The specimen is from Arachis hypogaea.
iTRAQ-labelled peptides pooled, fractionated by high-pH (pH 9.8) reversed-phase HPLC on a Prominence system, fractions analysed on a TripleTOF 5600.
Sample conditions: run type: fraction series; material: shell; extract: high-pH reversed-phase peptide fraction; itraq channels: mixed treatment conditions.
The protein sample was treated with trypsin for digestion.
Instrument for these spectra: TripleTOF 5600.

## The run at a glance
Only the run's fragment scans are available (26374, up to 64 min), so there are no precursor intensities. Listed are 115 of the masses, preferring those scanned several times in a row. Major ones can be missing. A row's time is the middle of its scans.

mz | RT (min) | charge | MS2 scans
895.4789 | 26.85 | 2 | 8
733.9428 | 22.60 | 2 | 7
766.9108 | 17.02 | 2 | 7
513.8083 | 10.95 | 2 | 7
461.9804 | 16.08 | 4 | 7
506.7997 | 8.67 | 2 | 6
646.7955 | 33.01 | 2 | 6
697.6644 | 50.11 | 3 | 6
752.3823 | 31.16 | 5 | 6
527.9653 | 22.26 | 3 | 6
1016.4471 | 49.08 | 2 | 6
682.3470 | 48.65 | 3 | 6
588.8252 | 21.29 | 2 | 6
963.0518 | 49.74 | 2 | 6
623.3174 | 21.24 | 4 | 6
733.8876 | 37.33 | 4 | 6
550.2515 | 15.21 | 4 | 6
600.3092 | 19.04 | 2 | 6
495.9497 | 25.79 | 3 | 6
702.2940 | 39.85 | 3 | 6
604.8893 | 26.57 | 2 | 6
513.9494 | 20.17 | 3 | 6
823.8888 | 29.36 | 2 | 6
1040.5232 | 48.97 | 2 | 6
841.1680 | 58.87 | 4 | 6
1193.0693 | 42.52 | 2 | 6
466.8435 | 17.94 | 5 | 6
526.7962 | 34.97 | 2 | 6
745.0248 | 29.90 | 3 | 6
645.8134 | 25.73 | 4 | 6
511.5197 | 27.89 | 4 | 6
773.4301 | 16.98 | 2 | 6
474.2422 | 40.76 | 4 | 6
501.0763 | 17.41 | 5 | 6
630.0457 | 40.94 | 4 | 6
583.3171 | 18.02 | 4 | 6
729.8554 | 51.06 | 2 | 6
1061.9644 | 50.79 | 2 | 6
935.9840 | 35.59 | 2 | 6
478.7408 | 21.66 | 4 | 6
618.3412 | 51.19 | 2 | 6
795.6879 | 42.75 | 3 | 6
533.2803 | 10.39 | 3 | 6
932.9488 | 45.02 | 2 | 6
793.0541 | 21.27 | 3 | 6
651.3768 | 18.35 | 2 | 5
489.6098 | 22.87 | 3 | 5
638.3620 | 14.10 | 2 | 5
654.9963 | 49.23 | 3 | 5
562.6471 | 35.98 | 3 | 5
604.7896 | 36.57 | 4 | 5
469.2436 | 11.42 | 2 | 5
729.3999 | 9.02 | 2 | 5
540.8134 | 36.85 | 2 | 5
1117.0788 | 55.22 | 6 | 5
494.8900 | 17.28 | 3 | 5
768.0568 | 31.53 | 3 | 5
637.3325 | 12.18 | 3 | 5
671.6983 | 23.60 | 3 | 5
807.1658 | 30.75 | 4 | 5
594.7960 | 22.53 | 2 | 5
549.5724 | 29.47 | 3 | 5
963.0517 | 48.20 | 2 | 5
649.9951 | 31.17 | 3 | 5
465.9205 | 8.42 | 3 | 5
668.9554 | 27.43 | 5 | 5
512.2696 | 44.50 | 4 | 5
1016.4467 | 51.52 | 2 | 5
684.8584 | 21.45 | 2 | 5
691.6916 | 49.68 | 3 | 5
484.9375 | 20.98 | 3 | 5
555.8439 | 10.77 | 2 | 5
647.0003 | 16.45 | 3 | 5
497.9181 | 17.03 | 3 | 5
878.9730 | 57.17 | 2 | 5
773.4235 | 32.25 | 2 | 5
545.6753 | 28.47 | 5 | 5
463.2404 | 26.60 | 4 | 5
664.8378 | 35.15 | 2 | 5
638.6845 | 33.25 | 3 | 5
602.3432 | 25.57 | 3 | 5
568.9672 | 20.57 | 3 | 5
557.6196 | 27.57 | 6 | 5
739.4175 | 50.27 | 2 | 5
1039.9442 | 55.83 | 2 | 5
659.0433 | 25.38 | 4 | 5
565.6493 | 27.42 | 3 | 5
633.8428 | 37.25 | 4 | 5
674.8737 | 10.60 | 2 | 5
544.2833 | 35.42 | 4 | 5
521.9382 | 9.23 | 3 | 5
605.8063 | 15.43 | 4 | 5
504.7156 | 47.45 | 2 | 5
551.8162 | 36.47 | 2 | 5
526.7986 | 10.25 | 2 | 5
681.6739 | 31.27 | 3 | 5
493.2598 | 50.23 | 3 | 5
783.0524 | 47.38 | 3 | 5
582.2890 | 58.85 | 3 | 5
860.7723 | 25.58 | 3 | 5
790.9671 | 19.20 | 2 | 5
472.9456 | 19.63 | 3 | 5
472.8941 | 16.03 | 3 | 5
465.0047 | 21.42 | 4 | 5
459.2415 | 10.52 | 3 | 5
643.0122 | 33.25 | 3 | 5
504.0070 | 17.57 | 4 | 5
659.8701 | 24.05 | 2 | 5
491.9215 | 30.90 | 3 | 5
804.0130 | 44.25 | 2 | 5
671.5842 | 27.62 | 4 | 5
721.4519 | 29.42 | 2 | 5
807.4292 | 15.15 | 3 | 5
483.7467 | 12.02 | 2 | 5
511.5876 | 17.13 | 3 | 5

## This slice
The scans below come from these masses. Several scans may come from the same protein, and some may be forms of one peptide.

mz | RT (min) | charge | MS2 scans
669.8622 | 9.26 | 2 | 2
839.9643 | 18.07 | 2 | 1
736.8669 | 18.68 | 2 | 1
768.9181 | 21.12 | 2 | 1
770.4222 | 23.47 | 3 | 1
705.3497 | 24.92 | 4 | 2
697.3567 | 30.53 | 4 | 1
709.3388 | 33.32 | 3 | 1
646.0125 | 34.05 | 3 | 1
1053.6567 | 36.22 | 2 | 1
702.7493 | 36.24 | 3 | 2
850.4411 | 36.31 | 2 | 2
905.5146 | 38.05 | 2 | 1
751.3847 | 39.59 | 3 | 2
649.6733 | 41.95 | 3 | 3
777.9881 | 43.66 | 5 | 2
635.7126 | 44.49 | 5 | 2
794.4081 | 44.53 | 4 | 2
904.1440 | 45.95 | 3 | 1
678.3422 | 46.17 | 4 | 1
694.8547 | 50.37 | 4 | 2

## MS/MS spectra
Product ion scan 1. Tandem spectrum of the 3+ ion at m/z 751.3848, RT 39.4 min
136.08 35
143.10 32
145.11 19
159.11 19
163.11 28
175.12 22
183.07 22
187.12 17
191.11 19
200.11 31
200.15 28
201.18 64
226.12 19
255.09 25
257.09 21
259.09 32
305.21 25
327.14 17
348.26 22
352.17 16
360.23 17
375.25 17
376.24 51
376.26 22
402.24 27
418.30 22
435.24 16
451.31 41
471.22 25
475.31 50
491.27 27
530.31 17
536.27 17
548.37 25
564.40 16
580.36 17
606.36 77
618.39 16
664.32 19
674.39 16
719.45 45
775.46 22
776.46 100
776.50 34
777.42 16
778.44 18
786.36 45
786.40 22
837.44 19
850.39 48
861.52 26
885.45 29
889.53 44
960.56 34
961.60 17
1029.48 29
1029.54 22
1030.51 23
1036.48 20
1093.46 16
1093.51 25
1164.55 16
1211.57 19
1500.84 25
Suggested sequence: (itraq8)-AVMIGLAQAGSVGEM(ox)DINR
Confidence: 0.99
Protein: Enoyl reductase (ER) domain-containing protein (Ahy_A03g012282, A0A445DSZ0)
Peak assignments: 175.12 is y1, 348.26 is a1, 376.24 is b1, 402.24 is y3, 475.31 is b2, 606.36 is b3, 719.45 is b4, 776.46 is b5, 889.53 is b6, 1036.48 is y9, 1093.51 is y10, 1164.55 is y11

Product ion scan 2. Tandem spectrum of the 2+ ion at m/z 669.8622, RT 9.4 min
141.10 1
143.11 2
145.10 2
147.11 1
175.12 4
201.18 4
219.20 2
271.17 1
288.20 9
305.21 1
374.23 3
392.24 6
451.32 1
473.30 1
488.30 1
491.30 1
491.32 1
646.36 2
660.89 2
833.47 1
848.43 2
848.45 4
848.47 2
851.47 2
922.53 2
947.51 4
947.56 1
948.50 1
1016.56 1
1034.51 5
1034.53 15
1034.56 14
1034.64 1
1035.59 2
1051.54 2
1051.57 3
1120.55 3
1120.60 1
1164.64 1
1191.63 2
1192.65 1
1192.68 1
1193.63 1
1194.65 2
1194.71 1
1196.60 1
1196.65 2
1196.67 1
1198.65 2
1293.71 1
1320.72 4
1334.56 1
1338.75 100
Suggested sequence: (itraq8)-SVTTSAAELR
Confidence: 0.99
Protein: Pyruvate dehydrogenase E1 component subunit alpha (Ahy_A03g011010, A0A444ZV61)
Peak assignments: 175.12 is y1, 271.17 is y2-17, 288.20 is y2, 392.24 is b1, 473.30 is b2-18, 491.32 is b2, 646.36 is y6, 660.89 is parent-18(2+), 833.47 is b6-18, 848.45 is y8, 851.47 is b6, 922.53 is b7, 947.51 is y9, 1051.57 is b8, 1164.64 is b9, 1338.75 is parent

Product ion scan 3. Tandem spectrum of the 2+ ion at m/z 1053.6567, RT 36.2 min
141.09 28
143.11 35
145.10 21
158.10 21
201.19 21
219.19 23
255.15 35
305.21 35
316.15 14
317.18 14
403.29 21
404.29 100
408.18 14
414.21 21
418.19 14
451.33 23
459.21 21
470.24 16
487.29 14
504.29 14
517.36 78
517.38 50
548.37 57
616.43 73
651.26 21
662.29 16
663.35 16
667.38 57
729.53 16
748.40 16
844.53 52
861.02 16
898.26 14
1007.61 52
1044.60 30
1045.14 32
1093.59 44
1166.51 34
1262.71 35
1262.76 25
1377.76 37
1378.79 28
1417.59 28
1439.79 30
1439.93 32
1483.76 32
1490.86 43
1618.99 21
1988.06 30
Suggested sequence: (itraq8)-VIVIDYK(itraq8)PTTLHV
Confidence: 0.98
Protein: Stress-response A/B barrel domain-containing protein (Ahy_B01g055425, A0A445AW55)
Peak assignments: 255.15 is y2, 517.36 is b2, 616.43 is b3, 667.38 is y6, 844.53 is b5, 861.02 is b10-18(2+), 1007.61 is b6, 1045.14 is parent-17(2+), 1262.76 is y8, 1377.76 is y9, 1439.93 is b7, 1490.86 is y10

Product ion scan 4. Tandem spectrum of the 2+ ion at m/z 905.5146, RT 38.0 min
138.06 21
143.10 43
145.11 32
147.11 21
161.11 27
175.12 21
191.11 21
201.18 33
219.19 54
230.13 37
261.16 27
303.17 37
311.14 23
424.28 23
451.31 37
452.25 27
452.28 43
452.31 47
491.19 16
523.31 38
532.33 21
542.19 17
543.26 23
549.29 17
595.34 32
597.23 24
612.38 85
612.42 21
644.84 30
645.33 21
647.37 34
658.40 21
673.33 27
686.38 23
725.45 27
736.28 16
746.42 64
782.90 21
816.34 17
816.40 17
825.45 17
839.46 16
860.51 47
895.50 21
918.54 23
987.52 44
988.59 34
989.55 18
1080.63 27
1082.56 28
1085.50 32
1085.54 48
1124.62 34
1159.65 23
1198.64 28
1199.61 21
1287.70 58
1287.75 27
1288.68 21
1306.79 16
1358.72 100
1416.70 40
Suggested sequence: (itraq8)-FAYEQAAIPVIAGR
Confidence: 0.99
Protein: proline--tRNA ligase (Ahy_A07g032442, A0A445C6W4)
Peak assignments: 175.12 is y1, 303.17 is y3, 424.28 is a1, 452.28 is b1, 523.31 is b2, 595.34 is y6-17, 612.38 is y6, 686.38 is b3, 1085.54 is b7, 1124.62 is y11, 1198.64 is b8, 1287.70 is y12, 1358.72 is y13

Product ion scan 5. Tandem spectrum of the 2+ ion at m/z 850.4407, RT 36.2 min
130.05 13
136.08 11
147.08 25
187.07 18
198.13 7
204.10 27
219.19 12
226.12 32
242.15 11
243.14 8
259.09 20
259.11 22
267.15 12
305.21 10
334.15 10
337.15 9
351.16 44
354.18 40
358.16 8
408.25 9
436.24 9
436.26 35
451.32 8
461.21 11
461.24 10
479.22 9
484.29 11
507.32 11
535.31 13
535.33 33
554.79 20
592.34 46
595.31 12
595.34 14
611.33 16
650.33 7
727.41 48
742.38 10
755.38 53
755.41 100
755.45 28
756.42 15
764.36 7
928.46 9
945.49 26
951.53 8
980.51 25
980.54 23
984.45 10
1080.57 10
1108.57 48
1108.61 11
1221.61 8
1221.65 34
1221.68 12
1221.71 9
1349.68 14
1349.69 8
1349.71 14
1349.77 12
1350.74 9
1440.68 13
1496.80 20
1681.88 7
Suggested sequence: (itraq8)-MVGYPQQLQFGQ
Confidence: 0.99
Protein: AIG1-type G domain-containing protein (Ahy_B02g059432, A0A445AGV1)
Peak assignments: 130.05 is y1-17, 136.08 is Y immonium, 147.08 is y1, 187.07 is y2-17, 204.10 is y2, 242.15 is internal QL, 305.21 is whole tag, 351.16 is y3, 354.18 is internal PQQ, 408.25 is a1, 436.26 is b1, 507.32 is a2, 535.31 is b2, 592.34 is b3, 595.31 is internal PQQLQ, 727.41 is a4, 755.41 is b4, 928.46 is y8-17, 945.49 is y8, 980.51 is b6, 1080.57 is a7, 1108.57 is b7, 1221.65 is b8, 1349.71 is b9, 1496.80 is b10

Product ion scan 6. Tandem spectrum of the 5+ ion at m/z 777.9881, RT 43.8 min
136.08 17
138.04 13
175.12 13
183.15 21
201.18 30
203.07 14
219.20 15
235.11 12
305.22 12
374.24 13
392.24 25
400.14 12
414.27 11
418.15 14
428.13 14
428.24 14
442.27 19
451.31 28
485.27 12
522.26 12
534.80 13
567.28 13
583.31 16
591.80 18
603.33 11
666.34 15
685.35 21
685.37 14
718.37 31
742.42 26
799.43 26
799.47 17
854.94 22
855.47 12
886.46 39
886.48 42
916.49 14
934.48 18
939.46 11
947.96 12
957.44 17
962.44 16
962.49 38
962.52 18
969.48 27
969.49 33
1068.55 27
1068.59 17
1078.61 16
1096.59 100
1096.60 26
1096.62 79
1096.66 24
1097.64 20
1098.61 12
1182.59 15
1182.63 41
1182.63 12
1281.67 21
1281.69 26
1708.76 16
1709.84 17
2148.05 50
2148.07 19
Suggested sequence: (itraq8)-HAGDLGNVNVGDDGTVSFSISDSQIPLSGPNSIVGR
Confidence: 0.90
Protein: Superoxide dismutase [Cu-Zn] (Ahy_B06g081134, Q1HDS7)
Peak assignments: 175.12 is y1, 428.24 is b6(2+), 442.27 is b1, 485.27 is b7(2+), 534.80 is b8(2+), 583.31 is b9-17(2+), 685.35 is b4, 718.37 is b12-18(2+), 742.42 is y7, 799.43 is y8, 855.47 is b6, 886.48 is y9, 947.96 is b17-18(2+), 969.49 is b7, 1068.59 is b8, 1078.61 is y11-18, 1096.62 is y11, 1182.63 is b9, 1281.69 is b10, 1709.84 is b15-17

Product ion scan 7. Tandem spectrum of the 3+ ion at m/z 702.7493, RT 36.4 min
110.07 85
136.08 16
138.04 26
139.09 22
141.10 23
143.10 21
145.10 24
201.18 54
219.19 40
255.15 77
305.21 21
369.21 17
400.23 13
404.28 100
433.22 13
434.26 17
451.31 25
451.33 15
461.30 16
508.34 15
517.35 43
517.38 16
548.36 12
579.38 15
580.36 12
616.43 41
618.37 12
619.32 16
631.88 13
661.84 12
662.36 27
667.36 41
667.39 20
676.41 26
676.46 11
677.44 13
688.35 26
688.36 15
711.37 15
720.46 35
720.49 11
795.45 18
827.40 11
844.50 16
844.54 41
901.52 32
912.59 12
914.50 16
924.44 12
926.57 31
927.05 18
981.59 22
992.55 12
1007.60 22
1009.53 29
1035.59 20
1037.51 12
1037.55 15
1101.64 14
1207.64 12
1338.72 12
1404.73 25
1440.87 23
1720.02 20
Same neutral mass as scan 3, in a different charge state and at about the same time. The peaks in common include that scan's b3, b5, b6, y2 and y6.
Suggested sequence: (itraq8)-VIVIDYK(itraq8)PTTLHV
Confidence: 0.99
Protein: Stress-response A/B barrel domain-containing protein (Ahy_B01g055425, A0A445AW55)
Peak assignments: 110.07 is H immonium, 136.08 is Y immonium, 255.15 is y2, 404.28 is b1, 616.43 is b3, 631.88 is y8(2+), 667.39 is y6, 720.46 is b7(2+), 795.45 is y11(2+), 844.54 is b5, 926.57 is b11(2+), 1007.60 is b6

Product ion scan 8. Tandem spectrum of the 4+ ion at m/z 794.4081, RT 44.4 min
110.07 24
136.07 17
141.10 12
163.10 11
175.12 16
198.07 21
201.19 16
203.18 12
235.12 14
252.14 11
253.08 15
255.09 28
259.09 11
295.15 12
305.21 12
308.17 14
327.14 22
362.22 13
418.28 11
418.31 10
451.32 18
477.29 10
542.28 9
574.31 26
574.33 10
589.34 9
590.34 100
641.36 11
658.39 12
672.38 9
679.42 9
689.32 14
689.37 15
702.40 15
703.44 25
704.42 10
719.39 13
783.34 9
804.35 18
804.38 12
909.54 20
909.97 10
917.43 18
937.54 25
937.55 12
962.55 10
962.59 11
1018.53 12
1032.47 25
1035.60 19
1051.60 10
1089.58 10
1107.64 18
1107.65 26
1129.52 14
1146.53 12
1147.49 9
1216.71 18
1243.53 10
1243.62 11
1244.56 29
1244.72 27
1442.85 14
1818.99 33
Suggested sequence: (itraq8)-GLDIPHVAHVVNFDLPNDIDDYVHR
Confidence: 0.99
Protein: RNA helicase (Ahy_A04g021429, A0A445DKD8)
Peak assignments: 110.07 is H immonium, 136.07 is Y immonium, 175.12 is y1, 235.12 is internal PH, 295.15 is y2-17, 308.17 is internal HVA, 574.31 is y4, 590.34 is b3, 672.38 is b10(2+), 689.32 is y5, 703.44 is b4, 804.35 is y6, 937.54 is b6, 1032.47 is y8, 1107.65 is b8, 1146.53 is y9, 1216.71 is a9, 1244.72 is b9, 1442.85 is b11, 1818.99 is b14

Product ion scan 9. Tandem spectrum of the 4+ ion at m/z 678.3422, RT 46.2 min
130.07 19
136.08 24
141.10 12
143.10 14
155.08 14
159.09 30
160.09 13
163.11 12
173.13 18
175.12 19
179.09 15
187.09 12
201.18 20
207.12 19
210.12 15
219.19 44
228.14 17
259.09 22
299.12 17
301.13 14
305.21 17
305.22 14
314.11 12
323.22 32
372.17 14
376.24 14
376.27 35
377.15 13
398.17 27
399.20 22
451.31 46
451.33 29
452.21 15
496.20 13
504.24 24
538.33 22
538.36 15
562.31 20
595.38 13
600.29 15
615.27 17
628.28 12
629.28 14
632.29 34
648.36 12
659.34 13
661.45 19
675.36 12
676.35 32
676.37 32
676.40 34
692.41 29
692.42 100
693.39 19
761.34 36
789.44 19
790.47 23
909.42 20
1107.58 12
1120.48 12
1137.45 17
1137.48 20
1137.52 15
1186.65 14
Suggested sequence: (itraq8)-AWNLPDGQMVWESSLPGSK(itraq8)
Confidence: 0.90
Protein: ER membrane protein complex subunit 1 (Ahy_A10g048168, A0A445B4I2)
Peak assignments: 159.09 is W immonium, 376.24 is b1, 451.31 is y1, 538.36 is y2, 595.38 is y3, 628.28 is internal PDGQMV, 659.34 is b3-17, 676.37 is b3, 692.42 is y4, 789.44 is b4

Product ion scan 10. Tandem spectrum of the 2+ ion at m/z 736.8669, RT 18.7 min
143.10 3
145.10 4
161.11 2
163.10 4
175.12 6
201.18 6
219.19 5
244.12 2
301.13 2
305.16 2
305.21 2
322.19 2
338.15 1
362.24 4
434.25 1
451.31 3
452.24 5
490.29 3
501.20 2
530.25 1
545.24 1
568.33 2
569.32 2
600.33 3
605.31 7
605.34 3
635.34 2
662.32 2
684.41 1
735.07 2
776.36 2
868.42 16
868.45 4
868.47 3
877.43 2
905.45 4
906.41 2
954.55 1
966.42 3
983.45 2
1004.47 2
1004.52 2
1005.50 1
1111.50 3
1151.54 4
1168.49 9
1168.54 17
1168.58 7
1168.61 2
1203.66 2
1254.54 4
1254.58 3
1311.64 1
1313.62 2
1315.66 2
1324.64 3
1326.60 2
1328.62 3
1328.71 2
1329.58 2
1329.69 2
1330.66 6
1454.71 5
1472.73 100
Suggested sequence: (itraq8)-GQDGNEVFFR
Confidence: 0.99
Protein: Ubiquitin-like domain-containing protein (Ahy_A07g031648, A0A445C4N3)
Peak assignments: 175.12 is y1, 305.16 is y2-17, 305.21 is whole tag, 362.24 is b1, 452.24 is y3-17, 490.29 is b2, 568.33 is y4, 605.31 is b3, 776.36 is b5, 868.42 is y7, 966.42 is y8-17, 983.45 is y8, 1004.47 is b7, 1111.50 is y9, 1151.54 is b8, 1472.73 is parent

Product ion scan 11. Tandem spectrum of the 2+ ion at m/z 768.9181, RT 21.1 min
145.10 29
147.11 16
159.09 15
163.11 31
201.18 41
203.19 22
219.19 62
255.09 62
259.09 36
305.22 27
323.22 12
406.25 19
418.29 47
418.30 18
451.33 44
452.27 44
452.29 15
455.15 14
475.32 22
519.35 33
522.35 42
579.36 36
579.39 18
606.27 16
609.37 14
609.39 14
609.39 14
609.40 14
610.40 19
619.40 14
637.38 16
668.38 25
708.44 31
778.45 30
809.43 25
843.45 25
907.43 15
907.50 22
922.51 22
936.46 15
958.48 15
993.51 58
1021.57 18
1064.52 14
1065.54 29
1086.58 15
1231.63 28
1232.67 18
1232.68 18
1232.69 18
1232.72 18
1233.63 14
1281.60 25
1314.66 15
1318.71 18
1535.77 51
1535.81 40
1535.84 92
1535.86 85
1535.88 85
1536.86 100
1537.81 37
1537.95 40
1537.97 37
Suggested sequence: (itraq8)-FYIDDGAK(itraq8)
Confidence: 0.85
Other contenders: something else - 0.15
Protein: Patatin (Ahy_Scaffold1g107416, A0A444WVN5)
Peak assignments: 451.33 is y1, 452.29 is b1, 522.35 is y2, 809.43 is y5, 843.45 is b4, 922.51 is y6, 958.48 is b5

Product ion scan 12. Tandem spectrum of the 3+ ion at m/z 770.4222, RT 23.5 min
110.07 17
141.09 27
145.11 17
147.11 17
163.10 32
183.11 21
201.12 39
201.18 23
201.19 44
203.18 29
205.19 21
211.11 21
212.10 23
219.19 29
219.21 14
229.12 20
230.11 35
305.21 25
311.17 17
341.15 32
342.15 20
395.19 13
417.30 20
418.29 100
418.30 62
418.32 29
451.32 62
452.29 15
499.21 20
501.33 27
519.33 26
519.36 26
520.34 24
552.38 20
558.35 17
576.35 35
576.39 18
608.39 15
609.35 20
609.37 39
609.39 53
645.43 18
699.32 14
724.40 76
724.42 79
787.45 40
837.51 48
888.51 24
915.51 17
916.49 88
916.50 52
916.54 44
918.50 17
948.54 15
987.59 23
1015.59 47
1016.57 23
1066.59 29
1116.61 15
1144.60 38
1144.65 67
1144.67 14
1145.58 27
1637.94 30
Suggested sequence: (itraq8)-ITGPNEVEVTQIDGTK(itraq8)
Confidence: 0.99
Protein: Glutathione reductase (Ahy_B09g098364, A0A444XR59)
Peak assignments: 305.21 is whole tag, 341.15 is internal PNE, 418.30 is b1, 451.32 is y1, 501.33 is b2-18, 519.33 is b2, 552.38 is y2, 558.35 is b3-18, 609.39 is y3, 724.42 is y4, 787.45 is b5, 837.51 is y5, 888.51 is a6, 916.50 is b6, 948.54 is y6-17, 1015.59 is b7, 1066.59 is y7, 1144.60 is b8

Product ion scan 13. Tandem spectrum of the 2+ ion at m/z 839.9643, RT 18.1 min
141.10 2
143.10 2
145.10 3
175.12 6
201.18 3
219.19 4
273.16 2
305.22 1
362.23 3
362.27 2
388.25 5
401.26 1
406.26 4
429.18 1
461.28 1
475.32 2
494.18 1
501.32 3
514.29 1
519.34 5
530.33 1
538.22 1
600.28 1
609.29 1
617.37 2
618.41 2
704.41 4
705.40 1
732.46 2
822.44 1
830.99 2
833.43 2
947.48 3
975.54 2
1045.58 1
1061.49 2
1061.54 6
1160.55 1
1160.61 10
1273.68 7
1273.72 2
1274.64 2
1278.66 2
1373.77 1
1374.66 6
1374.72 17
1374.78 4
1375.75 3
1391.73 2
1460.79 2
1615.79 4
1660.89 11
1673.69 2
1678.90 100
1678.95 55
Suggested sequence: (itraq8)-TIVNNESSEIIR
Confidence: 0.99
Protein: GST C-terminal domain-containing protein (Ahy_B04g070758, A0A444ZJ26)
Peak assignments: 175.12 is y1, 305.22 is whole tag, 406.26 is b1, 519.34 is b2, 530.33 is y4, 617.37 is y5, 618.41 is b3, 732.46 is b4, 833.43 is y7, 947.48 is y8, 975.54 is b6, 1160.61 is y10, 1273.68 is y11, 1278.66 is b9, 1374.72 is b10-17, 1391.73 is b10

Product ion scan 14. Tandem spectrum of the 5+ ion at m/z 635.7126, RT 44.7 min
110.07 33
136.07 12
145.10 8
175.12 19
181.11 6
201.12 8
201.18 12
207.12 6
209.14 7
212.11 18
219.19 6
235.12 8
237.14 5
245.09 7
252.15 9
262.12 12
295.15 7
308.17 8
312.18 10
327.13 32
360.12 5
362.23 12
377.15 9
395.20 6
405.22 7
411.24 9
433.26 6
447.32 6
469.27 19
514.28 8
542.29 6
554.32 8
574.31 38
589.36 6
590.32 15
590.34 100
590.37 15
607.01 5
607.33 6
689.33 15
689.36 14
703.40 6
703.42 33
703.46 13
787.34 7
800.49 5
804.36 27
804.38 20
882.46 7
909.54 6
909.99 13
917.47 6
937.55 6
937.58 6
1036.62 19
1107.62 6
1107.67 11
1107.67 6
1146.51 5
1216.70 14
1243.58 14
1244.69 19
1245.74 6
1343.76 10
The same neutral mass as scan 8, at another charge and at about the same time. The peaks in common include scan 8's b6, b8, b9, y1, y4, y5, y6 and y9.
Suggested sequence: (itraq8)-GLDIPHVAHVVNFDLPNDIDDYVHR
Confidence: 0.99
Protein: RNA helicase (Ahy_A04g021429, A0A445DKD8)
Peak assignments: 110.07 is H immonium, 136.07 is Y immonium, 175.12 is y1, 207.12 is internal PH-28, 235.12 is internal PH, 262.12 is internal NF, 295.15 is y2-17, 308.17 is internal HVA, 312.18 is y2, 327.13 is internal PND, 405.22 is internal PHVA, 411.24 is y3, 447.32 is a2, 469.27 is b6(2+), 574.31 is y4, 590.34 is b3, 607.01 is b14(3+), 689.33 is y5, 703.42 is b4, 787.34 is y6-17, 800.49 is b5, 804.36 is y6, 909.54 is a6, 909.99 is b14(2+), 937.55 is b6, 1036.62 is b7, 1107.67 is b8, 1146.51 is y9, 1216.70 is a9, 1243.58 is y10, 1244.69 is b9, 1343.76 is b10

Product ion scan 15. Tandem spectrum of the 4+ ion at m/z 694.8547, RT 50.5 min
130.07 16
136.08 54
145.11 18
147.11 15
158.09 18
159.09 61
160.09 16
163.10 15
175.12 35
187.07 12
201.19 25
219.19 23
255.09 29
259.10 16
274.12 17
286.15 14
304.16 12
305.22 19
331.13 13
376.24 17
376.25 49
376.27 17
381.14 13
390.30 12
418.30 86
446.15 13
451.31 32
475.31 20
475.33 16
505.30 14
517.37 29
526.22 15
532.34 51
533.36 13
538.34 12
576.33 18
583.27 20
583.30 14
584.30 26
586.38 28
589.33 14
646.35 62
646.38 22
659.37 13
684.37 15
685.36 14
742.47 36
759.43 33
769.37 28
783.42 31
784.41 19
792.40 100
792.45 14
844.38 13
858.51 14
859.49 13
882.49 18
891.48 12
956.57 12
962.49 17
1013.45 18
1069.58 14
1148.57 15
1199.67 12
Suggested sequence: (itraq8)-AEATDVAN(deam)AVLDGSDAIVLGAETLR
Confidence: 0.90
Protein: Pyruvate kinase (Ahy_B02g059973, A0A445AHK9)
Peak assignments: 158.09 is y1-17, 175.12 is y1, 376.25 is b1, 505.30 is b2, 576.33 is b3, 589.33 is y5, 646.35 is y6, 659.37 is b4-18, 759.43 is y7, 792.40 is b5, 858.51 is y8, 891.48 is b6, 962.49 is b7, 1148.57 is b9

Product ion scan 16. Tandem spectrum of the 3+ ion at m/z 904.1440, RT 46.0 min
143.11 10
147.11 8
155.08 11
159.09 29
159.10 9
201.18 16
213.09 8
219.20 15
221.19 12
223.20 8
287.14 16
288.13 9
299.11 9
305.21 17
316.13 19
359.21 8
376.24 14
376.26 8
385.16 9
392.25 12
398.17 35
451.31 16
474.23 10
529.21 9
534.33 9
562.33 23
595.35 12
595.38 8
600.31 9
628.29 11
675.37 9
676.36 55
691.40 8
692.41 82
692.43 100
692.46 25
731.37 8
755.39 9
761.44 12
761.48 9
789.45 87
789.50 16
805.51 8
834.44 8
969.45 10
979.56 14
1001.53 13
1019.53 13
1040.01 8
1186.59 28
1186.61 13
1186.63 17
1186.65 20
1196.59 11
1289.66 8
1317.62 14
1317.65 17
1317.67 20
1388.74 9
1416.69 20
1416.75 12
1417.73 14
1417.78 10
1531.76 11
The same neutral mass as scan 9, in a different charge state and at about the same time. Recurring here: that scan's b3, b4, y1 and y4.
Suggested sequence: (itraq8)-AWNLPDGQMVWESSLPGSK(itraq8)
Confidence: 0.99
Protein: ER membrane protein complex subunit 1 (Ahy_A10g048168, A0A445B4I2)
Peak assignments: 159.09 is W immonium, 398.17 is internal PDGQ, 451.31 is y1, 529.21 is internal PDGQM, 534.33 is a2, 562.33 is b2, 676.36 is b3, 692.43 is y4, 789.45 is b4, 805.51 is y5, 979.56 is y7, 1001.53 is b6, 1186.61 is b8, 1289.66 is a9, 1317.65 is b9, 1416.75 is b10

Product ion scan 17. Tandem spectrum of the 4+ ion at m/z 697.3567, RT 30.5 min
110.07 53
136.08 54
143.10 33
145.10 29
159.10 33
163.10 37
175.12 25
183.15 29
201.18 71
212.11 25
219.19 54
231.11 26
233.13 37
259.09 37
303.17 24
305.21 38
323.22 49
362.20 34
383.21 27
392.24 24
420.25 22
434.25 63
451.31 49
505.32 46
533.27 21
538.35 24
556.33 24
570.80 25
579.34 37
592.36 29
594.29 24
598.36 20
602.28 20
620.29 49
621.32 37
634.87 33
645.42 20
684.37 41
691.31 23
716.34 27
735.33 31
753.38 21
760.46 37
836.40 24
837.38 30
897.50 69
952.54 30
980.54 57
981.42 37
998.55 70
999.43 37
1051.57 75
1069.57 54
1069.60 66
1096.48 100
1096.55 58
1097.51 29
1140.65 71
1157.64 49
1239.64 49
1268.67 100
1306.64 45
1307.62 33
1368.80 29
Suggested sequence: (itraq8)-SLSPAHTAAQVIPLPYTDSTEQR
Confidence: 0.99
Protein: ER membrane protein complex subunit 1 (Ahy_A10g048168, A0A445B4I2)
Peak assignments: 110.07 is H immonium, 136.08 is Y immonium, 303.17 is y2, 305.21 is whole tag, 392.24 is b1, 533.27 is y4, 592.36 is b3, 602.28 is y5-18, 735.33 is y6, 760.46 is b5, 897.50 is b6, 980.54 is b7-18, 981.42 is y8-18, 998.55 is b7, 999.43 is y8, 1051.57 is b8-18, 1069.60 is b8, 1096.48 is y9, 1140.65 is b9, 1268.67 is b10, 1306.64 is y11

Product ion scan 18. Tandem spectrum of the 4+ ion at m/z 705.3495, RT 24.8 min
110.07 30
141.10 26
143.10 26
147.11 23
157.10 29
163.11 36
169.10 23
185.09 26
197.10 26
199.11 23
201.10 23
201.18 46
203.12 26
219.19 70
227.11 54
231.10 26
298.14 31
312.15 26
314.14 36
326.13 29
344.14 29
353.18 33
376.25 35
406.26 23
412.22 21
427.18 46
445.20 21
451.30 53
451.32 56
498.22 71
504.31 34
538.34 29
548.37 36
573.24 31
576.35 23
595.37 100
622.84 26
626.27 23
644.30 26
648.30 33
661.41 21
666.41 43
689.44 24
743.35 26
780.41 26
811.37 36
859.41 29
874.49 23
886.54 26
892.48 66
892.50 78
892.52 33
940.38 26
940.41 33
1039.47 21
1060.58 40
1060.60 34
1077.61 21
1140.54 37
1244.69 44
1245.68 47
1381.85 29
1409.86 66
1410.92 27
Suggested sequence: (ac)-ATETAGAVVESSSAATVPSPAPEAGSK(itraq8)
Confidence: 0.90
Protein: Eukaryotic translation initiation factor isoform 4E (eIF(iso)4E, A0A445AGS0)
Peak assignments: 197.10 is b2-18, 298.14 is internal APE, 326.13 is b3-18, 344.14 is b3, 427.18 is b4-18, 498.22 is b5-18, 538.34 is y2, 573.24 is b6, 595.37 is y3, 622.84 is y10(2+), 626.27 is b7-18, 666.41 is y4, 743.35 is b8, 874.49 is y6-18, 892.50 is y6, 1060.60 is y8, 1244.69 is y10, 1245.68 is y10 13C

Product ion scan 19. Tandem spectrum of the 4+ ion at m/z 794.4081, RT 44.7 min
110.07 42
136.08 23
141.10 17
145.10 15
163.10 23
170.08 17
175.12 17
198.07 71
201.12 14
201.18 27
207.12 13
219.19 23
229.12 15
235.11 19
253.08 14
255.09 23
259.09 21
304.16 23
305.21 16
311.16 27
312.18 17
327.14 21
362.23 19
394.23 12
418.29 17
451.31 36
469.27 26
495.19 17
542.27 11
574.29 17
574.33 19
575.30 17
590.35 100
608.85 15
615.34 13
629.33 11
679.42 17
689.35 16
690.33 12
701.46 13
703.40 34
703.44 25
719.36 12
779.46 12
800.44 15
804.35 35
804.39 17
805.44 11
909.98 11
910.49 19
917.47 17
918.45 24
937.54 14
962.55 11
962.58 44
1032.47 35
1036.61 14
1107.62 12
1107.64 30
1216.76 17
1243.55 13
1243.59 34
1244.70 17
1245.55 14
Same precursor as scan 8 and at about the same time. The peaks in common include scan 8's b3, b4, b6, b8, b9, y1, y6 and y8.
Suggested sequence: (itraq8)-GLDIPHVAHVVNFDLPNDIDDYVHR
Confidence: 0.99
Protein: RNA helicase (Ahy_A04g021429, A0A445DKD8)
Peak assignments: 110.07 is H immonium, 136.08 is Y immonium, 175.12 is y1, 312.18 is y2, 362.23 is b1, 394.23 is y3-17, 469.27 is b6(2+), 590.35 is b3, 689.35 is y5, 703.44 is b4, 804.35 is y6, 909.98 is b14(2+), 937.54 is b6, 1032.47 is y8, 1036.61 is b7, 1107.64 is b8, 1243.59 is y10, 1244.70 is b9

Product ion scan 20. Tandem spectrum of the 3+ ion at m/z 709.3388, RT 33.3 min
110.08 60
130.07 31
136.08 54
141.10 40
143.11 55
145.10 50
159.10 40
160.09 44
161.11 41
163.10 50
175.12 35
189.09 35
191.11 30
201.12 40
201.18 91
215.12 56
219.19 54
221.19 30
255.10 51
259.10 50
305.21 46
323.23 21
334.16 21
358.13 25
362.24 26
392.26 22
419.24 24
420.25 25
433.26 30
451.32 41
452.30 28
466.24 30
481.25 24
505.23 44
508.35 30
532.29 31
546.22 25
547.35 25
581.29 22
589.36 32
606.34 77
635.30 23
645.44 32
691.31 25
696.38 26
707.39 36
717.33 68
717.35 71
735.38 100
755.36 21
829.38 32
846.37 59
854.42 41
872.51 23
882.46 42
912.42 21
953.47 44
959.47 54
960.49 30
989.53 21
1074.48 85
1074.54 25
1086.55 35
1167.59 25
Suggested sequence: (itraq8)-SVDEFAVDLEHNQYR
Confidence: 0.99
Protein: HRDC domain-containing protein (Ahy_A10g047141, A0A445B1N3)
Peak assignments: 136.08 is Y immonium, 175.12 is y1, 305.21 is whole tag, 466.24 is y3, 606.34 is b3, 707.39 is a4, 717.35 is y5, 735.38 is b4, 846.37 is y6, 882.46 is b5, 953.47 is b6, 959.47 is y7, 1074.48 is y8, 1167.59 is b8

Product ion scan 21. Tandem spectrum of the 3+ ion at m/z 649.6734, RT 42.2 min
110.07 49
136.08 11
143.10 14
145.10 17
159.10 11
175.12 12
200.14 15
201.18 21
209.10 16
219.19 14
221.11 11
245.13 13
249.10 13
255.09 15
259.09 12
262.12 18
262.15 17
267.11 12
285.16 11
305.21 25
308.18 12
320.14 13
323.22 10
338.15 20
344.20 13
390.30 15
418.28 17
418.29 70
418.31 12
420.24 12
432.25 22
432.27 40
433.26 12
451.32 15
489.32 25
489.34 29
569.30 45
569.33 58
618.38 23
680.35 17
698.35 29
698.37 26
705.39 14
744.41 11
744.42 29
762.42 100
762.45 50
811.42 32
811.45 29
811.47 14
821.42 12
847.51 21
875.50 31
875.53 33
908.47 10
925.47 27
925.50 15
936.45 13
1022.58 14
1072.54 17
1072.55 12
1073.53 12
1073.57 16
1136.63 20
Suggested sequence: (itraq8)-LAESGIFNLEHAVSR
Confidence: 0.99
Protein: Enoyl reductase (ER) domain-containing protein (Ahy_A03g012282, A0A445DSZ0)
Peak assignments: 110.07 is H immonium, 209.10 is internal HA, 245.13 is y2-17, 249.10 is internal EH-18, 262.12 is internal FN, 262.15 is y2, 267.11 is internal EH, 320.14 is internal EHA-18, 338.15 is internal EHA, 390.30 is a1, 418.29 is b1, 432.25 is y4, 489.34 is b2, 569.33 is y5, 618.38 is b3, 680.35 is y6-18, 698.35 is y6, 744.42 is b5-18, 762.42 is b5, 811.45 is y7, 875.50 is b6, 908.47 is y8-17, 925.47 is y8, 1022.58 is b7, 1072.55 is y9, 1136.63 is b8

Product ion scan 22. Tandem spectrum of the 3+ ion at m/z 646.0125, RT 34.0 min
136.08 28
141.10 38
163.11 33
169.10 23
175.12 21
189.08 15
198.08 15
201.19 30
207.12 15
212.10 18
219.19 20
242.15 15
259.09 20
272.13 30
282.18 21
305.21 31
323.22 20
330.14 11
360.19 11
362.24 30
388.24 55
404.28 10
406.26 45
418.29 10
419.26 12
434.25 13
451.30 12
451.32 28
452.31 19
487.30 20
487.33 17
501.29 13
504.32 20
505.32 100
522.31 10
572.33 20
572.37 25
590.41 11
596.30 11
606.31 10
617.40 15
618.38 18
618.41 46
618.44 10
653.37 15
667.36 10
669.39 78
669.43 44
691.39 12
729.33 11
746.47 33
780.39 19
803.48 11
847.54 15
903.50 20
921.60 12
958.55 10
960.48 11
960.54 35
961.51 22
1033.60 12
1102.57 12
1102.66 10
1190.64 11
Suggested sequence: (itraq8)-TVLQTEGSFPALVNR
Confidence: 0.75
Other contenders: something else - 0.25
Protein: Guanine nucleotide exchange factor SPIKE 1 (Ahy_B05g076306, A0A444Z331), if the peptide is right
Peak assignments: 175.12 is y1, 272.13 is y2-17, 282.18 is internal PAL, 305.21 is whole tag, 406.26 is b1, 505.32 is b2, 590.41 is a3, 618.41 is b3, 746.47 is b4, 903.50 is y8, 958.55 is b6-18, 960.54 is y9, 1033.60 is b7, 1190.64 is y11

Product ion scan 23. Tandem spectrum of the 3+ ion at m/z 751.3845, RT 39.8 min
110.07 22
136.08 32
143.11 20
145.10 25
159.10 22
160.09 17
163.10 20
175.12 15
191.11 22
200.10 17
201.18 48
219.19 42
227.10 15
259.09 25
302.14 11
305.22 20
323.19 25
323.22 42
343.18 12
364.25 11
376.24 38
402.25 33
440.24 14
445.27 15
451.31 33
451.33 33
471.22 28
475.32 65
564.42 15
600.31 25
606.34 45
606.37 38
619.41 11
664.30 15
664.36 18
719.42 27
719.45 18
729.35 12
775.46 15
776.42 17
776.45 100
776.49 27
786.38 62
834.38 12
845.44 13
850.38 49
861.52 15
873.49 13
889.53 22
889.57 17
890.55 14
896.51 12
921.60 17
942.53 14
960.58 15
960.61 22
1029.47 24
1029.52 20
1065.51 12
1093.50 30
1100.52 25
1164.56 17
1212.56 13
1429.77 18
Same precursor as scan 1 and at about the same time. The peaks in common include that scan's b1, b2, b4, b5, b6, y3 and y10.
Suggested sequence: (itraq8)-AVMIGLAQAGSVGEM(ox)DINR
Confidence: 0.99
Protein: Enoyl reductase (ER) domain-containing protein (Ahy_A03g012282, A0A445DSZ0)
Peak assignments: 376.24 is b1, 402.25 is y3, 475.32 is b2, 600.31 is y5-64, 664.30 is y5, 719.45 is b4, 729.35 is y6-64, 776.45 is b5, 786.38 is y7-64, 850.38 is y7, 889.53 is b6, 960.58 is b7, 1093.50 is y10

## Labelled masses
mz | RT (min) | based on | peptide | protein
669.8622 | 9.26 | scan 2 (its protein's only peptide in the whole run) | (itraq8)-SVTTSAAELR | Pyruvate dehydrogenase E1 component subunit alpha (A0A444ZV61) (rests on one peptide)
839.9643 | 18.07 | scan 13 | (itraq8)-TIVNNESSEIIR | GST C-terminal domain-containing protein (A0A444ZJ26)
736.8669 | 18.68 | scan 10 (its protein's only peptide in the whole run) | (itraq8)-GQDGNEVFFR | Ubiquitin-like domain-containing protein (A0A445C4N3) (rests on one peptide)
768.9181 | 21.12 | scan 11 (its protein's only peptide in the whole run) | (itraq8)-FYIDDGAK(itraq8) | Patatin (A0A444WVN5) (rests on one peptide)
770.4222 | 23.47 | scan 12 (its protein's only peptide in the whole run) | (itraq8)-ITGPNEVEVTQIDGTK(itraq8) | Glutathione reductase (A0A444XR59) (rests on one peptide)
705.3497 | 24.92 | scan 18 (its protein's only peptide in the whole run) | (ac)-ATETAGAVVESSSAATVPSPAPEAGSK(itraq8) | eIF(iso)4E (rests on one peptide)
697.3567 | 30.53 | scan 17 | (itraq8)-SLSPAHTAAQVIPLPYTDSTEQR | ER membrane protein complex subunit 1 (A0A445B4I2)
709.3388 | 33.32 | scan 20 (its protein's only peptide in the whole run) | (itraq8)-SVDEFAVDLEHNQYR | HRDC domain-containing protein (A0A445B1N3) (rests on one peptide)
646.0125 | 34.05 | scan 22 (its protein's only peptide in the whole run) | (itraq8)-TVLQTEGSFPALVNR (uncertain) | Guanine nucleotide exchange factor SPIKE 1 (A0A444Z331), if the peptide is right (rests on one peptide)
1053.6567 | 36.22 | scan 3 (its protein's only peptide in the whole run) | (itraq8)-VIVIDYK(itraq8)PTTLHV | Stress-response A/B barrel domain-containing protein (A0A445AW55) (rests on one peptide)
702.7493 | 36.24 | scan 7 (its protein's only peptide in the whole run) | (itraq8)-VIVIDYK(itraq8)PTTLHV | Stress-response A/B barrel domain-containing protein (A0A445AW55) (rests on one peptide)
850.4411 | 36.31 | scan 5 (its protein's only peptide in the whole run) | (itraq8)-MVGYPQQLQFGQ | AIG1-type G domain-containing protein (A0A445AGV1) (rests on one peptide)
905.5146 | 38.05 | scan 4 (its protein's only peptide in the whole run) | (itraq8)-FAYEQAAIPVIAGR | proline--tRNA ligase (A0A445C6W4) (rests on one peptide)
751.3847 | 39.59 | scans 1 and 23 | (itraq8)-AVMIGLAQAGSVGEM(ox)DINR | Enoyl reductase (ER) domain-containing protein (A0A445DSZ0)
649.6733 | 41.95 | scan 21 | (itraq8)-LAESGIFNLEHAVSR | Enoyl reductase (ER) domain-containing protein (A0A445DSZ0)
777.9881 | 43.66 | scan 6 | (itraq8)-HAGDLGNVNVGDDGTVSFSISDSQIPLSGPNSIVGR | Superoxide dismutase [Cu-Zn] (Q1HDS7)
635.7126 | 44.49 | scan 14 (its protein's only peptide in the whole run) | (itraq8)-GLDIPHVAHVVNFDLPNDIDDYVHR | RNA helicase (A0A445DKD8) (rests on one peptide)
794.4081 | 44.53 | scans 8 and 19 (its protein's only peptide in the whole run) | (itraq8)-GLDIPHVAHVVNFDLPNDIDDYVHR | RNA helicase (A0A445DKD8) (rests on one peptide)
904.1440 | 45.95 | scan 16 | (itraq8)-AWNLPDGQMVWESSLPGSK(itraq8) | ER membrane protein complex subunit 1 (A0A445B4I2)
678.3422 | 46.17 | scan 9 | (itraq8)-AWNLPDGQMVWESSLPGSK(itraq8) | ER membrane protein complex subunit 1 (A0A445B4I2)
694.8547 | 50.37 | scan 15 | (itraq8)-AEATDVAN(deam)AVLDGSDAIVLGAETLR | Pyruvate kinase (A0A445AHK9)

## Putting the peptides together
- Scans 1, 21 and 23: 2 peptides of Enoyl reductase (ER) domain-containing protein (Ahy_A03g012282, A0A445DSZ0). These scans cover residues 344-362 and 388-402 of its 430 residues.
- Scans 9, 16 and 17: 2 peptides of ER membrane protein complex subunit 1 (Ahy_A10g048168, A0A445B4I2). These scans cover residues 109-127 and 575-597 of its 981 residues.